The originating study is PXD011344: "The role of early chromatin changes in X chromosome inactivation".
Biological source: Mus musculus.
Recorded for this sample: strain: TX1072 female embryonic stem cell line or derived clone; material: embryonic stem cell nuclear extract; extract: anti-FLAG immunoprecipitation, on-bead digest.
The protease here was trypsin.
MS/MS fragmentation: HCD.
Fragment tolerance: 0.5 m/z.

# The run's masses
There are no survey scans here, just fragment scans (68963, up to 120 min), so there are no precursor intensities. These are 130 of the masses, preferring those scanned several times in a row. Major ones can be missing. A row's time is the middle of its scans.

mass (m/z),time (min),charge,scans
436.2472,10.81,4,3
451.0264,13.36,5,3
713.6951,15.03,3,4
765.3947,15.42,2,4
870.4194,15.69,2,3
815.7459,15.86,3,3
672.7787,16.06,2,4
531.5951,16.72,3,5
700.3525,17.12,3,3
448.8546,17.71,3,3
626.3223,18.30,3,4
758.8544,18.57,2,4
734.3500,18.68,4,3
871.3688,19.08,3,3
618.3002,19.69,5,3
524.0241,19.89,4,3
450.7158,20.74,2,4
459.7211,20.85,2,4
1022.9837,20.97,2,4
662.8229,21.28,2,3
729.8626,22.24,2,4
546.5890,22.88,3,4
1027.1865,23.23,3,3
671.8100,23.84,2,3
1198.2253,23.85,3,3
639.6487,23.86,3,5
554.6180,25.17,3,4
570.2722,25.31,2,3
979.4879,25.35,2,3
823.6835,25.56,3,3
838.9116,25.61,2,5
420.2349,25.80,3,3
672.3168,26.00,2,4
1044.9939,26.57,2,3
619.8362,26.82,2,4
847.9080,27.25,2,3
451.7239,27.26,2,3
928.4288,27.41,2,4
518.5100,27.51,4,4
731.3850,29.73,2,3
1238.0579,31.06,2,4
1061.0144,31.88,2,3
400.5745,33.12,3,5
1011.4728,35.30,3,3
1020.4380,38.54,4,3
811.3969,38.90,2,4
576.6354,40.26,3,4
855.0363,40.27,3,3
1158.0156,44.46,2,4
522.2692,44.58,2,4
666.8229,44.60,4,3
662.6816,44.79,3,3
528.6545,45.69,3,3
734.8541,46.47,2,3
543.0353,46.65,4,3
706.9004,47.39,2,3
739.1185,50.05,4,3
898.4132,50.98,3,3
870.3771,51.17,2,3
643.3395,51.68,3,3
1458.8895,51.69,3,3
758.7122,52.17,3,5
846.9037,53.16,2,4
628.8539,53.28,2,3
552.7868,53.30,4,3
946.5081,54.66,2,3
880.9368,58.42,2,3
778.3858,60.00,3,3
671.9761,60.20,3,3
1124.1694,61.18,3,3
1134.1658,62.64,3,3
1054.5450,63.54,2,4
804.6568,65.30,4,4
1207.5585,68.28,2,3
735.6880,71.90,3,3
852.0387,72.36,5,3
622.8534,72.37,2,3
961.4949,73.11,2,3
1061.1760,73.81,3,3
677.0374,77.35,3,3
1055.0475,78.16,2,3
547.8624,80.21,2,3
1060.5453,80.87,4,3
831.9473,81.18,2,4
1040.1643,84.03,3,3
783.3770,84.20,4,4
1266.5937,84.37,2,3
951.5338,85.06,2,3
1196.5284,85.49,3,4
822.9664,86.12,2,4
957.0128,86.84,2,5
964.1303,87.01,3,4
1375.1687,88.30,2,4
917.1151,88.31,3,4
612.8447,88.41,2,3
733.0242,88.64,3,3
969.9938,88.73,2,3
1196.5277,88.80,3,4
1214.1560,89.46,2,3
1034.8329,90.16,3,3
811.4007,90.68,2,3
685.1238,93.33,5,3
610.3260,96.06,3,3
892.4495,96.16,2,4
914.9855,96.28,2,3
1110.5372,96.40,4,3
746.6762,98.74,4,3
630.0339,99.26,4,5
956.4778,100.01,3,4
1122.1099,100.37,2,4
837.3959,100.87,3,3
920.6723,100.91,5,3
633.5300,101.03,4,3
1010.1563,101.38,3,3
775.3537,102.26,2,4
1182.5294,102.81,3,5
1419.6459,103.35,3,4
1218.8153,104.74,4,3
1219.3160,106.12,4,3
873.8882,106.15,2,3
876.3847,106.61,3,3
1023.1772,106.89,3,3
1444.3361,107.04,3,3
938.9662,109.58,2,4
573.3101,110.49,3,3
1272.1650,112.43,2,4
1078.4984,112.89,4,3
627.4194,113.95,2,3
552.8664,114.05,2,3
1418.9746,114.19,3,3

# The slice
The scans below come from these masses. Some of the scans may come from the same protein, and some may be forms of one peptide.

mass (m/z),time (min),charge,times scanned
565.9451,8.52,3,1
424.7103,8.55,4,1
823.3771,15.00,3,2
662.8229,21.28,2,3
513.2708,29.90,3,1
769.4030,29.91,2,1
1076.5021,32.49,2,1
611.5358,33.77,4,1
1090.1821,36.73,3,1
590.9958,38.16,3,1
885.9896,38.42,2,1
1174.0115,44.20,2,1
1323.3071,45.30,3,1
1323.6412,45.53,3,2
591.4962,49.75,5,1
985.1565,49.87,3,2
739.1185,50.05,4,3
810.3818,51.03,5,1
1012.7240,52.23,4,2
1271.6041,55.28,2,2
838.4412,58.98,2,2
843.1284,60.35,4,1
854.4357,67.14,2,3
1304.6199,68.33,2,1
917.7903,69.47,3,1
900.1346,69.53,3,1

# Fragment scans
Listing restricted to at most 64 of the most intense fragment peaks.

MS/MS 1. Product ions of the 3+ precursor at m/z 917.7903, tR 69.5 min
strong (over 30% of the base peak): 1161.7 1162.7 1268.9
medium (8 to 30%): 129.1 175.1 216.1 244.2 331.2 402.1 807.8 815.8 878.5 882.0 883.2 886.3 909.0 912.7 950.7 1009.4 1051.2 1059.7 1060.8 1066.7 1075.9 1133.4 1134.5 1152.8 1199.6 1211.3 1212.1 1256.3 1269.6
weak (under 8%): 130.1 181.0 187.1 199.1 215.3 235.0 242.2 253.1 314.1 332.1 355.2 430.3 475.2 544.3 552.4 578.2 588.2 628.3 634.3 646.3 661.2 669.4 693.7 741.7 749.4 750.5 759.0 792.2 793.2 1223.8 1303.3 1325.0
Candidate peptides:
1. SQDVGFW(+31.99)EGEVVRELSVEEQIKR (confidence 0.90)
From: LIM domain and actin-binding protein 1 (Lima1, Q9ERG0)
Explained peaks: y1 = 175.1, y4 = 544.3, y13^2 = 793.2, y15^2 = 886.3, y16^2 = 950.7, y17^2 = 1059.7, y18^2 = 1133.4, y19^2 = 1161.7, y20^2 = 1211.3, y20^3 = 807.8, y21^2 = 1268.9, b2 = 216.1, b3 = 331.2, b4 = 430.3, b5^2 = 244.2, b6 = 634.3, y19-18^2 = 1152.8, b2-17 = 199.1, b3-17 = 314.1, a4 or y6^2 = 402.1

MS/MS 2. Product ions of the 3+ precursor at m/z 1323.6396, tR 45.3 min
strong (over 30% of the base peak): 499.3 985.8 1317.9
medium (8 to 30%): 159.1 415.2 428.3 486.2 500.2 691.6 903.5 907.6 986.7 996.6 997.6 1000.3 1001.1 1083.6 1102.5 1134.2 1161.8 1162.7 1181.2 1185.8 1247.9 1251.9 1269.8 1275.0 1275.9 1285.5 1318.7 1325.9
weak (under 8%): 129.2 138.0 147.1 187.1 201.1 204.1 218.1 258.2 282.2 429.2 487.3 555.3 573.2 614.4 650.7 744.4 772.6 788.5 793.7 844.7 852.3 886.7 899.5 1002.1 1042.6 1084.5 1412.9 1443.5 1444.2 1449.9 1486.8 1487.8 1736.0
Candidate peptides:
1. DLWASKSDNEETLGRPAQPPNAGESPHSPGVEDAPIAK at M+1 (confidence 0.65)
2. DLWASKSDNEETLGRPAQ(+0.98)PPNAGESPHSPGVEDAPIAK (confidence 0.05)
3. DLWASKSDNEETLGRPAQPPN(+0.98)AGESPHSPGVEDAPIAK (confidence 0.05)
4. other (confidence 0.25)
From: LIM domain and actin-binding protein 1 (Lima1, Q9ERG0), if the peptide is right
Explained peaks under the best match: y1 = 147.1, y2 = 218.1, y4 = 428.3, y5 = 499.3, y6 = 614.4, y9 = 899.5, y10 = 996.6, y11 = 1083.6, y20^2 = 985.8, y34^3 = 1161.8, b3 = 415.2, b4 = 486.2, b5 = 573.2, b7 = 788.5, b8 = 903.5, b18^2 = 1000.3, b25^2 = 1325.9, b27^2 = 1443.5, b28^2 = 1486.8, b37^3 = 1275.0, y1-18 = 129.2, b5-18 = 555.3, imm W = 159.1, y4+i = 429.2, b4+i = 487.3, y5+i = 500.2, y10+i = 997.6, y11+i = 1084.5

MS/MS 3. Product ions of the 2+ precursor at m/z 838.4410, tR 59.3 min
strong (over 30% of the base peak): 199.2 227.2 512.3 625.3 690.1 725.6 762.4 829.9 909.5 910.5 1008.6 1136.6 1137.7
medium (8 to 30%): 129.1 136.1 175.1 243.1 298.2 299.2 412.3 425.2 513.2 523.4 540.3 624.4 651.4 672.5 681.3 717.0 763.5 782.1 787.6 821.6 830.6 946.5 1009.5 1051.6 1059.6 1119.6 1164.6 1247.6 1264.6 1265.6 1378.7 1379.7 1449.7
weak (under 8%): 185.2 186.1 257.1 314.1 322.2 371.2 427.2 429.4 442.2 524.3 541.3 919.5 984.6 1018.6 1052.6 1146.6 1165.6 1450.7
Candidate peptides:
1. LLANQQVFHISCFR (confidence 0.99)
From: LIM domain and actin-binding protein 1 (Lima1, Q9ERG0)
Explained peaks: y1 = 175.1, y2 = 322.2, y3 = 425.2, y4 = 512.3, y5 = 625.3, y6 = 762.4, y7 = 909.5, y8 = 1008.6, y9 = 1136.6, y10 = 1264.6, y11 = 1378.7, y11^2 = 690.1, y12 = 1449.7, y12^2 = 725.6, y13^2 = 782.1, b2 = 227.2, b3 = 298.2, b4 = 412.3, b5 = 540.3, b9 = 1051.6, b10 = 1164.6, y9-17 = 1119.6, y10-17 = 1247.6, b5-17 = 523.4, b6-17 = 651.4, b10-18 = 1146.6, a2 = 199.2, parent-18^2 = 829.9, y4+i = 513.2, y6+i = 763.5, y7+i = 910.5, y8+i = 1009.5, b9+i = 1052.6, y9+i = 1137.7, b10+i = 1165.6, y10+i = 1265.6, y11+i = 1379.7, y12+i = 1450.7

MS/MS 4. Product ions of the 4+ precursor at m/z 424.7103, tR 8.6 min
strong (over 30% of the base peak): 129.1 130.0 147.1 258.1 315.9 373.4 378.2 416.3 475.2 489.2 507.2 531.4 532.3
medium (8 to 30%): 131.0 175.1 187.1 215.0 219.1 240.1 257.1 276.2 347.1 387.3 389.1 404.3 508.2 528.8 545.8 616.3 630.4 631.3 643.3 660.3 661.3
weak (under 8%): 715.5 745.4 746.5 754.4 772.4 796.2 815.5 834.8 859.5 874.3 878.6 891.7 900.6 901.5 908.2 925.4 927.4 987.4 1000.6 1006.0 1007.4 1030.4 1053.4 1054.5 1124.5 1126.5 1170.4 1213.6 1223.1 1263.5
Candidate peptides:
1. KFQAPAKESCVECQK (confidence 0.99)
From: LIM domain and actin-binding protein 1 (Lima1, Q9ERG0)
Explained peaks: y1 = 147.1, y3 = 378.2, y4 = 507.2, y8 = 925.4, y9 = 1053.4, y10 = 1124.5, b2 = 276.2, b3 = 404.3, b4 = 475.2, b6 = 643.3, b8 = 900.6, b9 = 987.4, b10^2 = 545.8, y1-18 = 129.1, y2-18 = 257.1, y4-18 = 489.2, b3-17 = 387.3, b7-17 = 754.4, y4+i = 508.2, y9+i = 1054.5

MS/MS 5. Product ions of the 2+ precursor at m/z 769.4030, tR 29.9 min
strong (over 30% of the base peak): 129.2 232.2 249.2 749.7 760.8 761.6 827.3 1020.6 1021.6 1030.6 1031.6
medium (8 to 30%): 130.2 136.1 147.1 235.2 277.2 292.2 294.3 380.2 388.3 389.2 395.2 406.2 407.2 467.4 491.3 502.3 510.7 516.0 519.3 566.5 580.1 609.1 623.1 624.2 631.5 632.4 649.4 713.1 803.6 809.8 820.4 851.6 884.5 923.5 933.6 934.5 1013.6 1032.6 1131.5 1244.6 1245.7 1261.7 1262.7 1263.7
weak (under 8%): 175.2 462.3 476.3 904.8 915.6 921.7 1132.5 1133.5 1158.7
Candidate peptides:
1. IYCKPHFNQLFK (confidence 0.99)
From: LIM domain and actin-binding protein 1 (Lima1, Q9ERG0)
Explained peaks: y1 = 147.1, y2 = 294.3, y5 = 649.4, y7 = 933.6, y7^2 = 467.4, y8 = 1030.6, y8^2 = 516.0, y9 = 1158.7, y9^2 = 580.1, y10 = 1261.7, y11^2 = 713.1, b2 = 277.2, b3 = 380.2, b8^2 = 502.3, b9 = 1131.5, b9^2 = 566.5, b10 = 1244.6, y1-18 = 129.2, y3-18 = 389.2, y7-18 = 915.6, y8-17 = 1013.6, b4-17 = 491.3, a2 = 249.2, parent-18^2 = 760.8, imm Y = 136.1, y7+i = 934.5, y8+i = 1031.6, b9+i = 1132.5, b10+i = 1245.7, y10+i = 1262.7

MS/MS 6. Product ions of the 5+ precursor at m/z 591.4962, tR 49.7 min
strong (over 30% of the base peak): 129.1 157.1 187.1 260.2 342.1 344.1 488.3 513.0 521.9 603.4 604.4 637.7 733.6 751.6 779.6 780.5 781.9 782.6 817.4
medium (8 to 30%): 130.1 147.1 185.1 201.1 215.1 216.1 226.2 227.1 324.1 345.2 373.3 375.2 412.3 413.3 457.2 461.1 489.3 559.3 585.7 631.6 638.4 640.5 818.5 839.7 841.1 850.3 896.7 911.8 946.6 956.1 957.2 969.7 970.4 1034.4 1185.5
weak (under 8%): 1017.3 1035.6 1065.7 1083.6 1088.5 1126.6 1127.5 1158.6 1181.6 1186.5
Candidate peptides:
1. VSKPKWPPEDDVCKTEAPEDVDLDLK (confidence 0.99)
From: LIM domain and actin-binding protein 1 (Lima1, Q9ERG0)
Explained peaks: y1 = 147.1, y2 = 260.2, y3 = 375.2, y4 = 488.3, y5 = 603.4, y7 = 817.4, y8 = 946.6, y15^3 = 559.3, y18^2 = 1017.3, b2 = 187.1, b8^2 = 461.1, b11^2 = 640.5, b17^2 = 956.1, b17^3 = 637.7, b20^2 = 1126.6, b20^3 = 751.6, y1-18 = 129.1, b4 or b7^2 = 412.3, y4+i = 489.3, y5+i = 604.4, y7+i = 818.5

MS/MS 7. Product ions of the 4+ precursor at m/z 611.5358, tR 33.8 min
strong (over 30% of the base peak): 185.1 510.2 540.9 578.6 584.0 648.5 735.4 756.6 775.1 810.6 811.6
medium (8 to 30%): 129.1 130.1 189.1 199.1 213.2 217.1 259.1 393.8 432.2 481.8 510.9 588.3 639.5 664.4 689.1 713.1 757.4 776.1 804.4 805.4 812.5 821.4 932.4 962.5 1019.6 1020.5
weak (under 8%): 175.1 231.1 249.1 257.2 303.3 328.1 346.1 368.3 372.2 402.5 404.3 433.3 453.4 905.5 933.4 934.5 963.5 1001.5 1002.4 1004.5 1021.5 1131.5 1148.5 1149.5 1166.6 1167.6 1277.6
Candidate peptides:
1. KGWSESEQSEEFGGGIATMERK (confidence 0.99)
From: LIM domain and actin-binding protein 1 (Lima1, Q9ERG0)
Explained peaks: y2 = 303.3, y3 = 432.2, y3^2 = 217.1, y5 = 664.4, y6 = 735.4, y6^2 = 368.3, y8 = 905.5, y8^2 = 453.4, y9 = 962.5, y9^2 = 481.8, y10 = 1019.6, y11 = 1166.6, y11^2 = 584.0, y12^2 = 648.5, y14^2 = 756.6, b3 = 372.2, b5 = 588.3, b7 = 804.4, b8 = 932.4, b10 = 1148.5, y1-18 = 129.1, b10-17 = 1131.5, b9^2 or y10^2 = 510.2, b11^2 or y12-18^2 = 639.5, y13^2 or b12^2 = 713.1, b7+i = 805.4, b8+i = 933.4, y9+i = 963.5, y10+i = 1020.5, y11+i = 1167.6

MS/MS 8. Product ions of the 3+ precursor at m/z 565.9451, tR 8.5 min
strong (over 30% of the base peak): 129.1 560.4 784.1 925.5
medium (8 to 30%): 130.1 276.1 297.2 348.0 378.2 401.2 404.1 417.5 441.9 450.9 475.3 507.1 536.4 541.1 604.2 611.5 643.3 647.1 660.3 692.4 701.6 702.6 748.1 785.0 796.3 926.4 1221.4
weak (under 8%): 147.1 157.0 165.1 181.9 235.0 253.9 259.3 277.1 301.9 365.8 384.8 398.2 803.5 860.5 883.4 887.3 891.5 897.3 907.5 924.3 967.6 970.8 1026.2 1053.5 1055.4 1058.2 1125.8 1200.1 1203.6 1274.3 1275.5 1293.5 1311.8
Same neutral mass as scan 4, at another charge and at about the same time. The peaks in common include scan 4's b3, b4, b6, y1, y3, y4, y8 and y9.
Candidate peptides:
1. KFQAPAKESCVECQK (confidence 0.99)
From: LIM domain and actin-binding protein 1 (Lima1, Q9ERG0)
Explained peaks: y1 = 147.1, y3 = 378.2, y4 = 507.1, y7 = 796.3, y8 = 925.5, y9 = 1053.5, y11 = 1221.4, y11^2 = 611.5, y12^2 = 647.1, y14^2 = 784.1, b2 = 276.1, b3 = 404.1, b4 = 475.3, b6 = 643.3, b8^2 = 450.9, b12^2 = 660.3, y1-18 = 129.1, y11-18 = 1203.6, y12-17 = 1275.5, b8-18^2 = 441.9, y8+i = 926.4

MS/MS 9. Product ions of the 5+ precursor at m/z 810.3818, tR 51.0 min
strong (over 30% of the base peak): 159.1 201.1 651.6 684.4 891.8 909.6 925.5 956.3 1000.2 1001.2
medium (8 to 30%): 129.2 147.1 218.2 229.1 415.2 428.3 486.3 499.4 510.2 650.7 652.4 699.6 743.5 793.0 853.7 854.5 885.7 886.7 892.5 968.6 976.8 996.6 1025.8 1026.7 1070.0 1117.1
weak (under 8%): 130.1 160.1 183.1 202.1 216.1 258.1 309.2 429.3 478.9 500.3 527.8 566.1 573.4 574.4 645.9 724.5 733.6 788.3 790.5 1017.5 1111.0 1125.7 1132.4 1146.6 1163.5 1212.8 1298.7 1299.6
Candidate peptides:
1. DLWASKSDNEETLGRPAQPPNAGESPHS(+79.97)PGVEDAPIAK (confidence 0.85)
2. DLWASKSDNEETLGRPAQPPNAGES(+79.97)PHSPGVEDAPIAK (confidence 0.10)
Localization is not certain.
From: LIM domain and actin-binding protein 1 (Lima1, Q9ERG0)
Explained peaks under the best match: y1 = 147.1, y2 = 218.2, y4 = 428.3, y5 = 499.4, y7 = 743.5, y10 = 996.6, y11 = 1163.5, y20^2 = 1025.8, y25^3 = 853.7, y26^3 = 891.8, y27^3 = 925.5, b2 = 229.1, b3 = 415.2, b4 = 486.3, b5 = 573.4, b9 = 1017.5, b18^2 = 1000.2, y1-18 = 129.2, a2 = 201.1, y13-98^2 or y12^2 = 650.7, y19^3 or y20-98^3 = 651.6, y20^3 or b6-17 = 684.4, y13^2 or b19^3 = 699.6, y20-98^2 or y19^2 = 976.8, imm W = 159.1, y4+i = 429.3, y5+i = 500.3

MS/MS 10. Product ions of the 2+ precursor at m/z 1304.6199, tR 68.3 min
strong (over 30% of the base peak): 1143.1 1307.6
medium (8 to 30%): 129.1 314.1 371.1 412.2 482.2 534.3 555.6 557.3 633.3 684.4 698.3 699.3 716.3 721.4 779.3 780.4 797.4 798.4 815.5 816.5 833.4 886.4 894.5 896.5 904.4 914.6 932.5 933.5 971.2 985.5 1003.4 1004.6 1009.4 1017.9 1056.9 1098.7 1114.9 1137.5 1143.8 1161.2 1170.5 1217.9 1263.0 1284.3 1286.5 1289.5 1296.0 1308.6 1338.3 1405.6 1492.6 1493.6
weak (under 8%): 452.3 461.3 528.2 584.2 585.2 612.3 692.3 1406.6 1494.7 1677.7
Candidate peptides:
1. VSTTEN(+0.98)SLVALSVPAEDDTCNSQVK (confidence 0.90)
From: LIM domain and actin-binding protein 1 (Lima1, Q9ERG0)
Explained peaks: y4 = 461.3, y7 = 779.3, y8 = 894.5, y9 = 1009.4, y13 = 1405.6, y14 = 1492.6, y22^2 = 1161.2, b6 = 633.3, b8 = 833.4, b9 = 932.5, b10 = 1003.4, y1-18 = 129.1, y5-18 = 557.3, y12-17 = 1289.5, b4-18 = 371.1, b8-18 = 815.5, b9-18 = 914.6, b10-18 = 985.5, b11-18 = 1098.7, a7 = 692.3, a9 = 904.4, b8-18+i = 816.5, b9+i = 933.5, y13+i = 1406.6, y14+i = 1493.6

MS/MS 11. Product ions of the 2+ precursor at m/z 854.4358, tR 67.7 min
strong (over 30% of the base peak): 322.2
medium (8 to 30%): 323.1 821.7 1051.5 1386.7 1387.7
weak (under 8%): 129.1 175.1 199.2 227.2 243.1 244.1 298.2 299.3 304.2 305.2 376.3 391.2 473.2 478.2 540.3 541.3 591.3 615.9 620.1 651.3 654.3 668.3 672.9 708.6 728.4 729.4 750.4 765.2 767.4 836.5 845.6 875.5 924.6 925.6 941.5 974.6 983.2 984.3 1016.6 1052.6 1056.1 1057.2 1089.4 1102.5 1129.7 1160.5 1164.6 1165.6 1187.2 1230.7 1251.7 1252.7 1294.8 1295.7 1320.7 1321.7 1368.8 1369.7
Relative to scan 3, the neutral mass is about 31.99 Da heavier. Recurring here: scan 3's b2, b3, b5, b9, b10, y1 and y2.
Candidate peptides:
1. LLANQQVFHISC(+31.99)FR (confidence 0.90)
From: LIM domain and actin-binding protein 1 (Lima1, Q9ERG0)
Explained peaks: y1 = 175.1, y2 = 322.2, b2 = 227.2, b3 = 298.2, b5 = 540.3, b6 = 668.3, b7 = 767.4, b9 = 1051.5, b10 = 1164.6, b11 = 1251.7, b12 = 1386.7, y2-17 = 305.2, b7-17 = 750.4, b12-17 = 1369.7, a2 = 199.2, parent-18^2 = 845.6, b9+i = 1052.6, b10+i = 1165.6, b11+i = 1252.7, b12+i = 1387.7

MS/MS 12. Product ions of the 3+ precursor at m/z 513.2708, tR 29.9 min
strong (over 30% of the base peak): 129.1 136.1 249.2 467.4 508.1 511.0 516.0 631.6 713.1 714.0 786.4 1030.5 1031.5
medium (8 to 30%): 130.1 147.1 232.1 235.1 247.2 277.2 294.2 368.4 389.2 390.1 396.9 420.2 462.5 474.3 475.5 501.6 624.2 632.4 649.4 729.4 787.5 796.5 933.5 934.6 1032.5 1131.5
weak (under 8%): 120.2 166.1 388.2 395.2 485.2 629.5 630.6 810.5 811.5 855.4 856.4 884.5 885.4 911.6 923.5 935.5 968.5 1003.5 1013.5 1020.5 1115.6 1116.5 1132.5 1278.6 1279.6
Same neutral mass as scan 5, in a different charge state and at about the same time. Recurring here: that scan's y1, y2, y5, y7, y7^2, y8, y8^2 and y11^2.
Candidate peptides:
1. IYCKPHFNQLFK (confidence 0.99)
From: LIM domain and actin-binding protein 1 (Lima1, Q9ERG0)
Explained peaks: y1 = 147.1, y2 = 294.2, y5 = 649.4, y6 = 796.5, y7 = 933.5, y7^2 = 467.4, y8 = 1030.5, y8^2 = 516.0, y10^2 = 631.6, y11^2 = 713.1, b2 = 277.2, b8 = 1003.5, b9 = 1131.5, y1-18 = 129.1, y3-18 = 389.2, y8-17 = 1013.5, a2 = 249.2, imm F = 120.2, imm Y = 136.1, y7+i = 934.6, y8+i = 1031.5, b9+i = 1132.5

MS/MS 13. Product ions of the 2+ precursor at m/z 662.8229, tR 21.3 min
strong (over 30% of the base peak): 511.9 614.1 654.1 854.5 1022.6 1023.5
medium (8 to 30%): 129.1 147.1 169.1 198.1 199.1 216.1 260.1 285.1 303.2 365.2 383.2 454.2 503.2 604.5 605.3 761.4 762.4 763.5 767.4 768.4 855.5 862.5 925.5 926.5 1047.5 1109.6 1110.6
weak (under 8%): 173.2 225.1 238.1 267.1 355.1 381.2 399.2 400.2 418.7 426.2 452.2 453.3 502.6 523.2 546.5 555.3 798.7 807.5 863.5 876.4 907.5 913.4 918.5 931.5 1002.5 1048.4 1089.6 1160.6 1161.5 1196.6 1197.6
Candidate peptides:
1. QSSPASYTNELK (confidence 0.99)
From: LIM domain and actin-binding protein 1 (Lima1, Q9ERG0)
Explained peaks: y1 = 147.1, y2 = 260.1, y4 = 503.2, y5 = 604.5, y6 = 767.4, y7 = 854.5, y8 = 925.5, y9 = 1022.6, y9^2 = 511.9, y10 = 1109.6, y10^2 = 555.3, y11 = 1196.6, b2 = 216.1, b3 = 303.2, b4 = 400.2, y1-18 = 129.1, y8-18 = 907.5, b2-18 = 198.1, b3-18 = 285.1, b4-17 = 383.2, b5-18 = 453.3, b5-17 = 454.2, b9-18 = 918.5, b10-18 = 1047.5, b11-18 = 1160.6, parent-18^2 = 654.1, y5+i = 605.3, y6+i = 768.4, y7+i = 855.5, y8+i = 926.5, y9+i = 1023.5, y11+i = 1197.6

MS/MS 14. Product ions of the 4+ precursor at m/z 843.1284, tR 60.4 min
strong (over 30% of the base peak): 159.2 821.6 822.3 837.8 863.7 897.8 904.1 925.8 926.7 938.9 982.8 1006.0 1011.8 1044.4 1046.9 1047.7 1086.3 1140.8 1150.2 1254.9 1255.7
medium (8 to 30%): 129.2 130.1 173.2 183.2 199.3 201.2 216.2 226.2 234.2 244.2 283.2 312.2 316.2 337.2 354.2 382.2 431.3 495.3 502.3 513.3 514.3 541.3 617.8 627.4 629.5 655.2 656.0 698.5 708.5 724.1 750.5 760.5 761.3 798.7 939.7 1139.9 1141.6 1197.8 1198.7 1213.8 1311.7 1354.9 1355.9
Candidate peptides:
1. LSENNCSLDDWEIGAGHLSSSAFNSEKN(+0.98)ESK (confidence 0.60)
2. LSENNCSLDDWEIGAGHLSSSAFN(+0.98)SEKNESK (confidence 0.20)
3. other (confidence 0.20)
Localization is not certain.
From: LIM domain and actin-binding protein 1 (Lima1, Q9ERG0)
Explained peaks under the best match: y2 = 234.2, y7 = 822.3, y13^2 = 708.5, y17^2 = 897.8, y18^2 = 925.8, y18^3 = 617.8, y19^2 = 982.8, y20^2 = 1046.9, y20^3 = 698.5, y21^2 = 1139.9, y22^2 = 1197.8, y23^2 = 1254.9, y24^2 = 1311.7, y25^2 = 1354.9, y25^3 = 904.1, y30^3 = 1086.3, b2 = 201.2, y1-18 = 129.2, y2-18 = 216.2, b2-18 = 183.2, b3-18 = 312.2, b5-17 = 541.3, a2 = 173.2, y21^3 or b13^2 = 760.5, imm W = 159.2

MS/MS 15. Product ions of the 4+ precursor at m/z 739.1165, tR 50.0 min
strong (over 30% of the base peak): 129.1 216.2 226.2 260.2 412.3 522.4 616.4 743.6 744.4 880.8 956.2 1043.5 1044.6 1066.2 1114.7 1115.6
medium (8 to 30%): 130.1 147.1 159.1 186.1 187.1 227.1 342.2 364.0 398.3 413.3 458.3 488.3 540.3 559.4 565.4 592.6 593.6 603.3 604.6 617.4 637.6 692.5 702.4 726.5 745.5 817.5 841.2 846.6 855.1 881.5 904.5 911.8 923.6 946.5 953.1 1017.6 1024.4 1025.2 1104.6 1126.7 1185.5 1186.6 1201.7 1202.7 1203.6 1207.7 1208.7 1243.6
The same neutral mass as scan 6, in a different charge state and at about the same time. Shared peaks include scan 6's b20^2, y1, y2, y4, y5, y7, y8 and y18^2.
Candidate peptides:
1. VSKPKWPPEDDVCKTEAPEDVDLDLK (confidence 0.99)
From: LIM domain and actin-binding protein 1 (Lima1, Q9ERG0)
Explained peaks: y1 = 147.1, y2 = 260.2, y4 = 488.3, y5 = 603.3, y6 = 702.4, y7 = 817.5, y8 = 946.5, y9 = 1043.5, y11 = 1243.6, y17^2 = 953.1, y18^2 = 1017.6, y19^2 = 1066.2, y20^3 = 743.6, y21^2 = 1207.7, y23^3 = 880.8, b2 = 187.1, b4 = 412.3, b5 = 540.3, b6 = 726.5, b6^2 = 364.0, b17^2 = 956.2, b20^2 = 1126.7, y1-18 = 129.1, y9^2 or b5-18 = 522.4, y10 or y20^2 = 1114.7, imm W = 159.1, b4+i = 413.3, y9+i = 1044.6

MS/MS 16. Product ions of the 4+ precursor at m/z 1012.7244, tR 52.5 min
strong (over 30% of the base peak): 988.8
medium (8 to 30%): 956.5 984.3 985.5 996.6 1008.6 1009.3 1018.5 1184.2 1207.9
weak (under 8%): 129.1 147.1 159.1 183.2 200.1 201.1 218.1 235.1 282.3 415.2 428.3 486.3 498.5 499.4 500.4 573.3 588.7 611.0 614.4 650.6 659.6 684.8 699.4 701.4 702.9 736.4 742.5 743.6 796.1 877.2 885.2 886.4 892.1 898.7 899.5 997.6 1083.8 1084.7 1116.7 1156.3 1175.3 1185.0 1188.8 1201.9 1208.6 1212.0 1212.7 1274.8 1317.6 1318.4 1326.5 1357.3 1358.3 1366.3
Same neutral mass as scan 9, at another charge. A modification may sit on another residue here, which would move the fragments between the two sites. Shared peaks include that scan's b3, b4, y1, y2, y4, y5 and y10.
Candidate peptides:
1. DLWASKS(+79.97)DNEETLGRPAQPPNAGESPHSPGVEDAPIAK (confidence 0.65)
2. DLWASKSDNEET(+79.97)LGRPAQPPNAGESPHSPGVEDAPIAK (confidence 0.15)
3. other (confidence 0.20)
Localization is not certain.
From: LIM domain and actin-binding protein 1 (Lima1, Q9ERG0), if the peptide is right
Explained peaks under the best match: y1 = 147.1, y2 = 218.1, y4 = 428.3, y5 = 499.4, y6 = 614.4, y9 = 899.5, y10 = 996.6, y13^2 = 659.6, y14^2 = 702.9, b3 = 415.2, b4 = 486.3, b6 = 701.4, b33^3 = 1184.2, b34^3 = 1207.9, y1-18 = 129.1, b27-98^3 = 956.5, parent-18^4 = 1008.6, imm W = 159.1, y10+i = 997.6

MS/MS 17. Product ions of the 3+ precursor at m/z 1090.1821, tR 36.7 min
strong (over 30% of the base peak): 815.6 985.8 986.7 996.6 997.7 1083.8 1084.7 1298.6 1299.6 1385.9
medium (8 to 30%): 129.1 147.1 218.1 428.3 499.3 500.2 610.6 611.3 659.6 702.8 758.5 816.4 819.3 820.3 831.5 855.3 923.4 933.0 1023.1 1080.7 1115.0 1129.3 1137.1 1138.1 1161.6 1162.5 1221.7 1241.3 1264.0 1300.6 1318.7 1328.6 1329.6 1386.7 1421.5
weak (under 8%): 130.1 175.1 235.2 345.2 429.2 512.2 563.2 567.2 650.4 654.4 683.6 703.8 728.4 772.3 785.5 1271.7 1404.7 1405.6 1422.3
Candidate peptides:
1. SDN(+0.98)EETLGRPAQPPNAGESPHSPGVEDAPIAK (confidence 0.40)
2. SDNEETLGRPAQPPN(+0.98)AGESPHSPGVEDAPIAK (confidence 0.25)
3. SDNEETLGRPAQ(+0.98)PPNAGESPHSPGVEDAPIAK (confidence 0.15)
4. other (confidence 0.20)
Localization is not certain.
From: LIM domain and actin-binding protein 1 (Lima1, Q9ERG0), if the peptide is right
Explained peaks under the best match: y1 = 147.1, y2 = 218.1, y4 = 428.3, y5 = 499.3, y10 = 996.6, y11 = 1083.8, y13^2 = 659.6, y14 = 1404.7, y14^2 = 702.8, y20^2 = 985.8, y30^3 = 1023.1, b18^2 = 933.0, b22^2 = 1137.1, b25^2 = 1264.0, b27^2 = 1385.9, b28^2 = 1421.5, y1-18 = 129.1, b7-18 = 772.3, a2 = 175.1, a8 = 819.3, a12 = 1271.7, b22^3 or y15-18^2 = 758.5, y5+i = 500.2, y10+i = 997.7, y14+i = 1405.6

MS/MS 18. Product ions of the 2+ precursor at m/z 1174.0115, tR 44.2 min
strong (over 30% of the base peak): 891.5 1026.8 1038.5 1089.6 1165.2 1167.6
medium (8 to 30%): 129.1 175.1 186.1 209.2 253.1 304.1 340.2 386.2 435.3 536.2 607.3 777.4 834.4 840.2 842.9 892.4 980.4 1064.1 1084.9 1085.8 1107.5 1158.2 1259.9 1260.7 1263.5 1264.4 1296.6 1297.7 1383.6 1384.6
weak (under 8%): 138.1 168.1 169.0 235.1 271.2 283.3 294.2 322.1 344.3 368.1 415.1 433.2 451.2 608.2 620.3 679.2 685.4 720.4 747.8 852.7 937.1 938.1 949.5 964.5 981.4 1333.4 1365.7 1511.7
Candidate peptides:
1. KGW(+31.99)SESEQSEEFGGGIATMER (confidence 0.90)
From: LIM domain and actin-binding protein 1 (Lima1, Q9ERG0)
Explained peaks: y1 = 175.1, y2 = 304.1, y3 = 435.3, y4 = 536.2, y5 = 607.3, y6 = 720.4, y7 = 777.4, y8 = 834.4, y9 = 891.5, y10 = 1038.5, y11 = 1167.6, y12 = 1296.6, y13 = 1383.6, y14 = 1511.7, b2 = 186.1, b5 = 620.3, b8 = 964.5, y13-18 = 1365.7, b2-18 = 168.1, b2-17 = 169.0, b3-18 = 386.2, a6 = 679.2, parent-18^2 = 1165.2, y5+i = 608.2, y9+i = 892.4, y12+i = 1297.7, y13+i = 1384.6

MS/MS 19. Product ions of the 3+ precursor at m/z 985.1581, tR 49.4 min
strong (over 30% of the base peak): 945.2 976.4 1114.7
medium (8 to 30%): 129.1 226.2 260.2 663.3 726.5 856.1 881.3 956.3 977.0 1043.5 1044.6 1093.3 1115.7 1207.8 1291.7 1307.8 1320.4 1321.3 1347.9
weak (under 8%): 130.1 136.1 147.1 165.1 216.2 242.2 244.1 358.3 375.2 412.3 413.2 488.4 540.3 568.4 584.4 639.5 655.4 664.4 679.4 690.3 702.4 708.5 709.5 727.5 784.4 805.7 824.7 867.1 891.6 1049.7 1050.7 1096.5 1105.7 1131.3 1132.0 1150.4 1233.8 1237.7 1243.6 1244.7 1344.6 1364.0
The same neutral mass as scan 6, in a different charge state and at about the same time. The peaks in common include scan 6's b17^2, y1, y2, y3 and y4.
Candidate peptides:
1. VSKPKWPPEDDVCKTEAPEDVDLDLK (confidence 0.99)
From: LIM domain and actin-binding protein 1 (Lima1, Q9ERG0)
Explained peaks: y1 = 147.1, y2 = 260.2, y3 = 375.2, y4 = 488.4, y6 = 702.4, y9 = 1043.5, y11 = 1243.6, y12 = 1344.6, y21^2 = 1207.8, y23^2 = 1320.4, b4 = 412.3, b5 = 540.3, b6 = 726.5, b9 = 1049.7, b15^2 = 856.1, b17^2 = 956.3, b22^2 = 1233.8, b24^2 = 1347.9, y1-18 = 129.1, y2-18 = 242.2, y3-17 = 358.3, b6-18 = 708.5, y10 or y20^2 = 1114.7, b6+i = 727.5, y9+i = 1044.6, b9+i = 1050.7, y11+i = 1244.7

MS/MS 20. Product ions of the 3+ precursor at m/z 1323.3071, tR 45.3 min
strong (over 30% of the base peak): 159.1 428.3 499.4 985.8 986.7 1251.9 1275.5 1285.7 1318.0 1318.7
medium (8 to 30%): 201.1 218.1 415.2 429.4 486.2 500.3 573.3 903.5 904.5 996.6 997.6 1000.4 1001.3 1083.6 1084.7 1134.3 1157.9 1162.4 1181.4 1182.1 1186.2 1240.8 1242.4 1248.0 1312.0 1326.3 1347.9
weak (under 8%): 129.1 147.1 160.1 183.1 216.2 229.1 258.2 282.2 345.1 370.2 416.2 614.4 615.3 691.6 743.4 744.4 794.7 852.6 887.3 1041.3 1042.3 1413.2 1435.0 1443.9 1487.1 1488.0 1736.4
Against scan 9, the neutral mass is about 79.97 Da lighter. The peaks in common include scan 9's b4, b5, y1, y2, y4, y5, y7 and y10. Moved by the same mass, divided by the ion's charge: that scan's y11 to 1083.6, y20^2 to 985.8.
Candidate peptides:
1. DLWASKSDNEETLGRPAQPPNAGESPHSPGVEDAPIAK (confidence 0.90)
From: LIM domain and actin-binding protein 1 (Lima1, Q9ERG0)
Explained peaks: y1 = 147.1, y2 = 218.1, y4 = 428.3, y5 = 499.4, y6 = 614.4, y7 = 743.4, y10 = 996.6, y11 = 1083.6, y20^2 = 985.8, b2 = 229.1, b3 = 415.2, b4 = 486.2, b5 = 573.3, b8 = 903.5, b11 = 1275.5, b25^2 = 1326.3, y1-18 = 129.1, a2 or y2-17 = 201.1, b9-17 or b18^2 = 1000.4, imm W = 159.1, y4+i = 429.4, y5+i = 500.3, y6+i = 615.3, y10+i = 997.6

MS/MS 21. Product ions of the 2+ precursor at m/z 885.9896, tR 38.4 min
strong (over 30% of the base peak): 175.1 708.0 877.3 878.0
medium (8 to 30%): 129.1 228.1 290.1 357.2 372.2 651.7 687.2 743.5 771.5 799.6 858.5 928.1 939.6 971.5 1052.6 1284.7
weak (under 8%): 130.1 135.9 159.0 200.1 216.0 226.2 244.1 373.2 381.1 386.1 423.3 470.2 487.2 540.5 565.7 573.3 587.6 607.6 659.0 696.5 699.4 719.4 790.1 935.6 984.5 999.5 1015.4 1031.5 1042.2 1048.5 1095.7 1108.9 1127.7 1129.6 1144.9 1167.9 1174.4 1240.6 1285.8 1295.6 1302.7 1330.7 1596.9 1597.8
Candidate peptides:
1. NLELPRLSETSIKDR (confidence 0.99)
From: LIM domain and actin-binding protein 1 (Lima1, Q9ERG0)
Explained peaks: y1 = 175.1, y2 = 290.1, y6 = 719.4, y8 = 935.6, y9 = 1048.5, y11^2 = 651.7, y12^2 = 708.0, b2 = 228.1, b3 = 357.2, b4 = 470.2, b9 = 1052.6, b11 = 1240.6, b14 = 1596.9, y9-17 = 1031.5, y11-17 = 1284.7, a2 = 200.1, parent-18^2 = 877.3, y11-17+i = 1285.8, b14+i = 1597.8

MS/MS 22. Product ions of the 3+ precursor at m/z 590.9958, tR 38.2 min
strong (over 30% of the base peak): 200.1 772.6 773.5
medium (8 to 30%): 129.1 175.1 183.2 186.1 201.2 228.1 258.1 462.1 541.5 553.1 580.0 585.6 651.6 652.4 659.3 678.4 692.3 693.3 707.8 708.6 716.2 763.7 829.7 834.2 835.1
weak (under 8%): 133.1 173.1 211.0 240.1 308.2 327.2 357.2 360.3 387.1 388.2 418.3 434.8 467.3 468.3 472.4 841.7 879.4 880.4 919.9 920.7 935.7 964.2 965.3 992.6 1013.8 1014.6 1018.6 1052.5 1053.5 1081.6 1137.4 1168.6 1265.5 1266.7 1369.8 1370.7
Same neutral mass as scan 21, in a different charge state and at about the same time. The peaks in common include scan 21's b2, b3, b9, y1, y8, y11^2 and y12^2.
Candidate peptides:
1. NLELPRLSETSIKDR (confidence 0.99)
From: LIM domain and actin-binding protein 1 (Lima1, Q9ERG0)
Explained peaks: y1 = 175.1, y3 = 418.3, y6^2 = 360.3, y8 = 935.7, y8^2 = 468.3, y11^2 = 651.6, y11^3 = 434.8, y12^2 = 707.8, y12^3 = 472.4, y13^2 = 772.6, y14^3 = 553.1, b2 = 228.1, b3 = 357.2, b8^2 = 462.1, b9 = 1052.5, y13-18^2 = 763.7, b2-17 = 211.0, a2 = 200.1

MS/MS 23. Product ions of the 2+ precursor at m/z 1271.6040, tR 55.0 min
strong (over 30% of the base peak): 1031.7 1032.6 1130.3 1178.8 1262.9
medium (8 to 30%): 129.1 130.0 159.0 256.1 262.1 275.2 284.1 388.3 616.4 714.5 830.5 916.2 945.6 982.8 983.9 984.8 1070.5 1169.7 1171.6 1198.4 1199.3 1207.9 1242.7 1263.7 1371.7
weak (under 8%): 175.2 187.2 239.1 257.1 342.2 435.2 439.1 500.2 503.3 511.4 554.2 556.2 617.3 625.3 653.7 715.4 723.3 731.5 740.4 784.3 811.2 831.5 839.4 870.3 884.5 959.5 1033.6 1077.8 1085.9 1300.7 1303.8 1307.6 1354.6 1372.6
Candidate peptides:
1. WPPEDDVCKTEAPEDVDLDLKK (confidence 0.99)
From: LIM domain and actin-binding protein 1 (Lima1, Q9ERG0)
Explained peaks: y2 = 275.2, y3 = 388.3, y4 = 503.3, y5 = 616.4, y6 = 731.5, y7 = 830.5, y8 = 945.6, y11 = 1242.7, y17^2 = 959.5, y20^2 = 1130.3, y21^2 = 1178.8, b2 = 284.1, b5 = 625.3, b6 = 740.4, b7 = 839.4, b9 = 1070.5, b11 = 1300.7, y1-18 = 129.1, y6-17 = 714.5, y21-18^2 = 1169.7, b6-17 = 723.3, b12-17 = 1354.6, a2 = 256.1, b10 or y10 = 1171.6, y12 or b12 = 1371.7, parent-18^2 = 1262.9, y5+i = 617.3, y6-17+i = 715.4, y7+i = 831.5

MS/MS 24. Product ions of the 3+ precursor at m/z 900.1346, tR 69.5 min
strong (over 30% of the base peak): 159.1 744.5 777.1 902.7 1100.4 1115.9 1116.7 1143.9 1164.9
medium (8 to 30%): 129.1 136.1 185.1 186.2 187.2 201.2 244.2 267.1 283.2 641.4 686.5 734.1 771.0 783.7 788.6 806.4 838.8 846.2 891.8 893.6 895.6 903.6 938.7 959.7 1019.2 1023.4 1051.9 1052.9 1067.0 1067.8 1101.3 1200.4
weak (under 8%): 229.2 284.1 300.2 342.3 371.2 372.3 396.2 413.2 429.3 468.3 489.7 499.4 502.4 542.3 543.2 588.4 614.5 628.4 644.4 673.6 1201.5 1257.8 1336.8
Candidate peptides:
1. IAWPPPAELGGSGSALEEGIKVS(+79.97)KPK (confidence 0.45)
2. IAWPPPAELGGSGS(+79.97)ALEEGIKVSKPK (confidence 0.20)
3. IAWPPPAELGGS(+79.97)GSALEEGIKVSKPK (confidence 0.15)
4. other (confidence 0.20)
Localization is not certain.
From: LIM domain and actin-binding protein 1 (Lima1, Q9ERG0), if the peptide is right
Explained peaks under the best match: y2 = 244.2, y20^2 = 1019.2, y21^2 = 1067.8, y23^2 = 1164.9, y23^3 = 777.1, y24^2 = 1257.8, b2 = 185.1, b3 = 371.2, b4 = 468.3, b5^2 = 283.2, y1-18 = 129.1, b6-18 = 644.4, y22^2 or y23-98^2 = 1115.9, imm W = 159.1

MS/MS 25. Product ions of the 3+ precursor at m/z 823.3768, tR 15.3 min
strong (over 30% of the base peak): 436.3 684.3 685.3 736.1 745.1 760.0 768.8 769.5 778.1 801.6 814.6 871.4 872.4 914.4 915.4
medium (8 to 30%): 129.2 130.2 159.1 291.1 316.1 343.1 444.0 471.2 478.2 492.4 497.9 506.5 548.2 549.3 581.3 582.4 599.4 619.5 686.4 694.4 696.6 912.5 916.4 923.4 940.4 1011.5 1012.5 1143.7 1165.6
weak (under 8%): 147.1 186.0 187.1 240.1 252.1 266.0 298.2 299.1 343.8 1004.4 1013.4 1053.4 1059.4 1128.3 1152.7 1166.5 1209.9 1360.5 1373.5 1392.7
Candidate peptides:
1. WEQKENVPPGPEAC(+31.99)SVHQEGSK (confidence 0.85)
2. other (confidence 0.15)
From: LIM domain and actin-binding protein 1 (Lima1, Q9ERG0)
Explained peaks: y1 = 147.1, y3 = 291.1, y5 = 548.2, y6^2 = 343.1, y8 = 871.4, y8^2 = 436.3, y13 = 1360.5, y15^2 = 778.1, b2 = 316.1, b3 = 444.0, b7 = 914.4, b8 = 1011.5, b8^2 = 506.5, b10 = 1165.6, b12^2 = 696.6, y1-18 = 129.2, y1-17 = 130.2, y10-18 = 1059.4, b2-18 = 298.2, b12-18 = 1373.5, b21-18^2 = 1152.7, imm W = 159.1, y8+i = 872.4, b7+i = 915.4, b8+i = 1012.5, b10+i = 1166.5

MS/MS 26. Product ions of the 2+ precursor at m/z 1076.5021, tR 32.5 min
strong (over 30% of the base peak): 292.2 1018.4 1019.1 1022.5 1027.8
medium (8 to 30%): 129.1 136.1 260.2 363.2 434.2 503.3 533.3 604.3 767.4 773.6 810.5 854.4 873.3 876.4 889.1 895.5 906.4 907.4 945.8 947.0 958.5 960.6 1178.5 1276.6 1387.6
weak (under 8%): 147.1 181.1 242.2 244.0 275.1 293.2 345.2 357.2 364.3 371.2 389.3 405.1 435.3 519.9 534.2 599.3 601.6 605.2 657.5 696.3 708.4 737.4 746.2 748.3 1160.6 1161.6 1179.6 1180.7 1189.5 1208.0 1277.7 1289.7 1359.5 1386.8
Compared with scan 13, this peptide measures about 827.36 Da heavier. Recurring here: scan 13's y1, y2, y4, y5, y6, y7 and y9.
Candidate peptides:
1. YQAAVSKQSS(+79.97)PASYTNELK (confidence 0.90)
2. YQAAVSKQS(+79.97)SPASYTNELK (confidence 0.10)
Localization is not certain.
From: LIM domain and actin-binding protein 1 (Lima1, Q9ERG0)
Explained peaks under the best match: y1 = 147.1, y2 = 260.2, y3 = 389.3, y4 = 503.3, y5 = 604.3, y6 = 767.4, y7 = 854.4, y9 = 1022.5, y10 = 1189.5, y11 = 1276.6, y14^2 = 810.5, y16^2 = 895.5, b2 = 292.2, b3 = 363.2, b4 = 434.2, b5 = 533.3, b7 = 748.3, b8 = 876.4, b17^2 = 947.0, y1-18 = 129.1, y2-18 = 242.2, y3-18 = 371.2, y11-98 = 1178.5, y12-17 = 1387.6, b2-17 = 275.1, b3-18 = 345.2, parent-98^2 = 1027.8, b3+i = 364.3, b4+i = 435.3, b5+i = 534.2, y5+i = 605.2, y11-98+i = 1179.6, y11+i = 1277.7

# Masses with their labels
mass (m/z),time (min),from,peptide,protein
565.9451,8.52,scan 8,KFQAPAKESCVECQK,Lima1
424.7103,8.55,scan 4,KFQAPAKESCVECQK,Lima1
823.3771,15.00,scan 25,WEQKENVPPGPEAC(+31.99)SVHQEGSK,Lima1
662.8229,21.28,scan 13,QSSPASYTNELK,Lima1
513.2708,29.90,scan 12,IYCKPHFNQLFK,Lima1
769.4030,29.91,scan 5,IYCKPHFNQLFK,Lima1
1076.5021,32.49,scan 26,YQAAVSKQSS(+79.97)PASYTNELK (site uncertain),Lima1
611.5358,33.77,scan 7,KGWSESEQSEEFGGGIATMERK,Lima1
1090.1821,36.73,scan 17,SDN(+0.98)EETLGRPAQPPNAGESPHSPGVEDAPIAK (only a guess),"Lima1, if the peptide is right"
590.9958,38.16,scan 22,NLELPRLSETSIKDR,Lima1
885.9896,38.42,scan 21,NLELPRLSETSIKDR,Lima1
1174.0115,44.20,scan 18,KGW(+31.99)SESEQSEEFGGGIATMER,Lima1
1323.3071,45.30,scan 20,DLWASKSDNEETLGRPAQPPNAGESPHSPGVEDAPIAK,Lima1
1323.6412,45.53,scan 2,DLWASKSDNEETLGRPAQPPNAGESPHSPGVEDAPIAK at M+1 (uncertain),"Lima1, if the peptide is right"
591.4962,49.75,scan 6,VSKPKWPPEDDVCKTEAPEDVDLDLK,Lima1
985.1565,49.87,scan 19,VSKPKWPPEDDVCKTEAPEDVDLDLK,Lima1
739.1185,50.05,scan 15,VSKPKWPPEDDVCKTEAPEDVDLDLK,Lima1
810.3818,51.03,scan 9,DLWASKSDNEETLGRPAQPPNAGESPHS(+79.97)PGVEDAPIAK (site uncertain),Lima1
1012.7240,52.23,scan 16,DLWASKS(+79.97)DNEETLGRPAQPPNAGESPHSPGVEDAPIAK (uncertain),"Lima1, if the peptide is right"
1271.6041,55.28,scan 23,WPPEDDVCKTEAPEDVDLDLKK,Lima1
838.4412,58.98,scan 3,LLANQQVFHISCFR,Lima1
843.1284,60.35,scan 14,LSENNCSLDDWEIGAGHLSSSAFNSEKN(+0.98)ESK (site uncertain),Lima1
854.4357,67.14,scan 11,LLANQQVFHISC(+31.99)FR,Lima1
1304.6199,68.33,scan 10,VSTTEN(+0.98)SLVALSVPAEDDTCNSQVK,Lima1
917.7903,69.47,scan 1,SQDVGFW(+31.99)EGEVVRELSVEEQIKR,Lima1
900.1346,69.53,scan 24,IAWPPPAELGGSGSALEEGIKVS(+79.97)KPK (only a guess),"Lima1, if the peptide is right"

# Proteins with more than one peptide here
- Scans 1, 3, 4, 5, 6, 7, 8, 9, 10, 11, 12, 13, 14, 15, 18, 19, 20, 21, 22, 23, 25 and 26: 15 peptides of LIM domain and actin-binding protein 1 (Lima1, Q9ERG0). These scans cover residues 224-254, 256-270, 274-292, 301-347, 379-393, 401-414, 434-445, 461-498, 549-575, 612-633 and 720-742 of its 753 residues. Scans 2, 16, 17 and 24 may belong here too.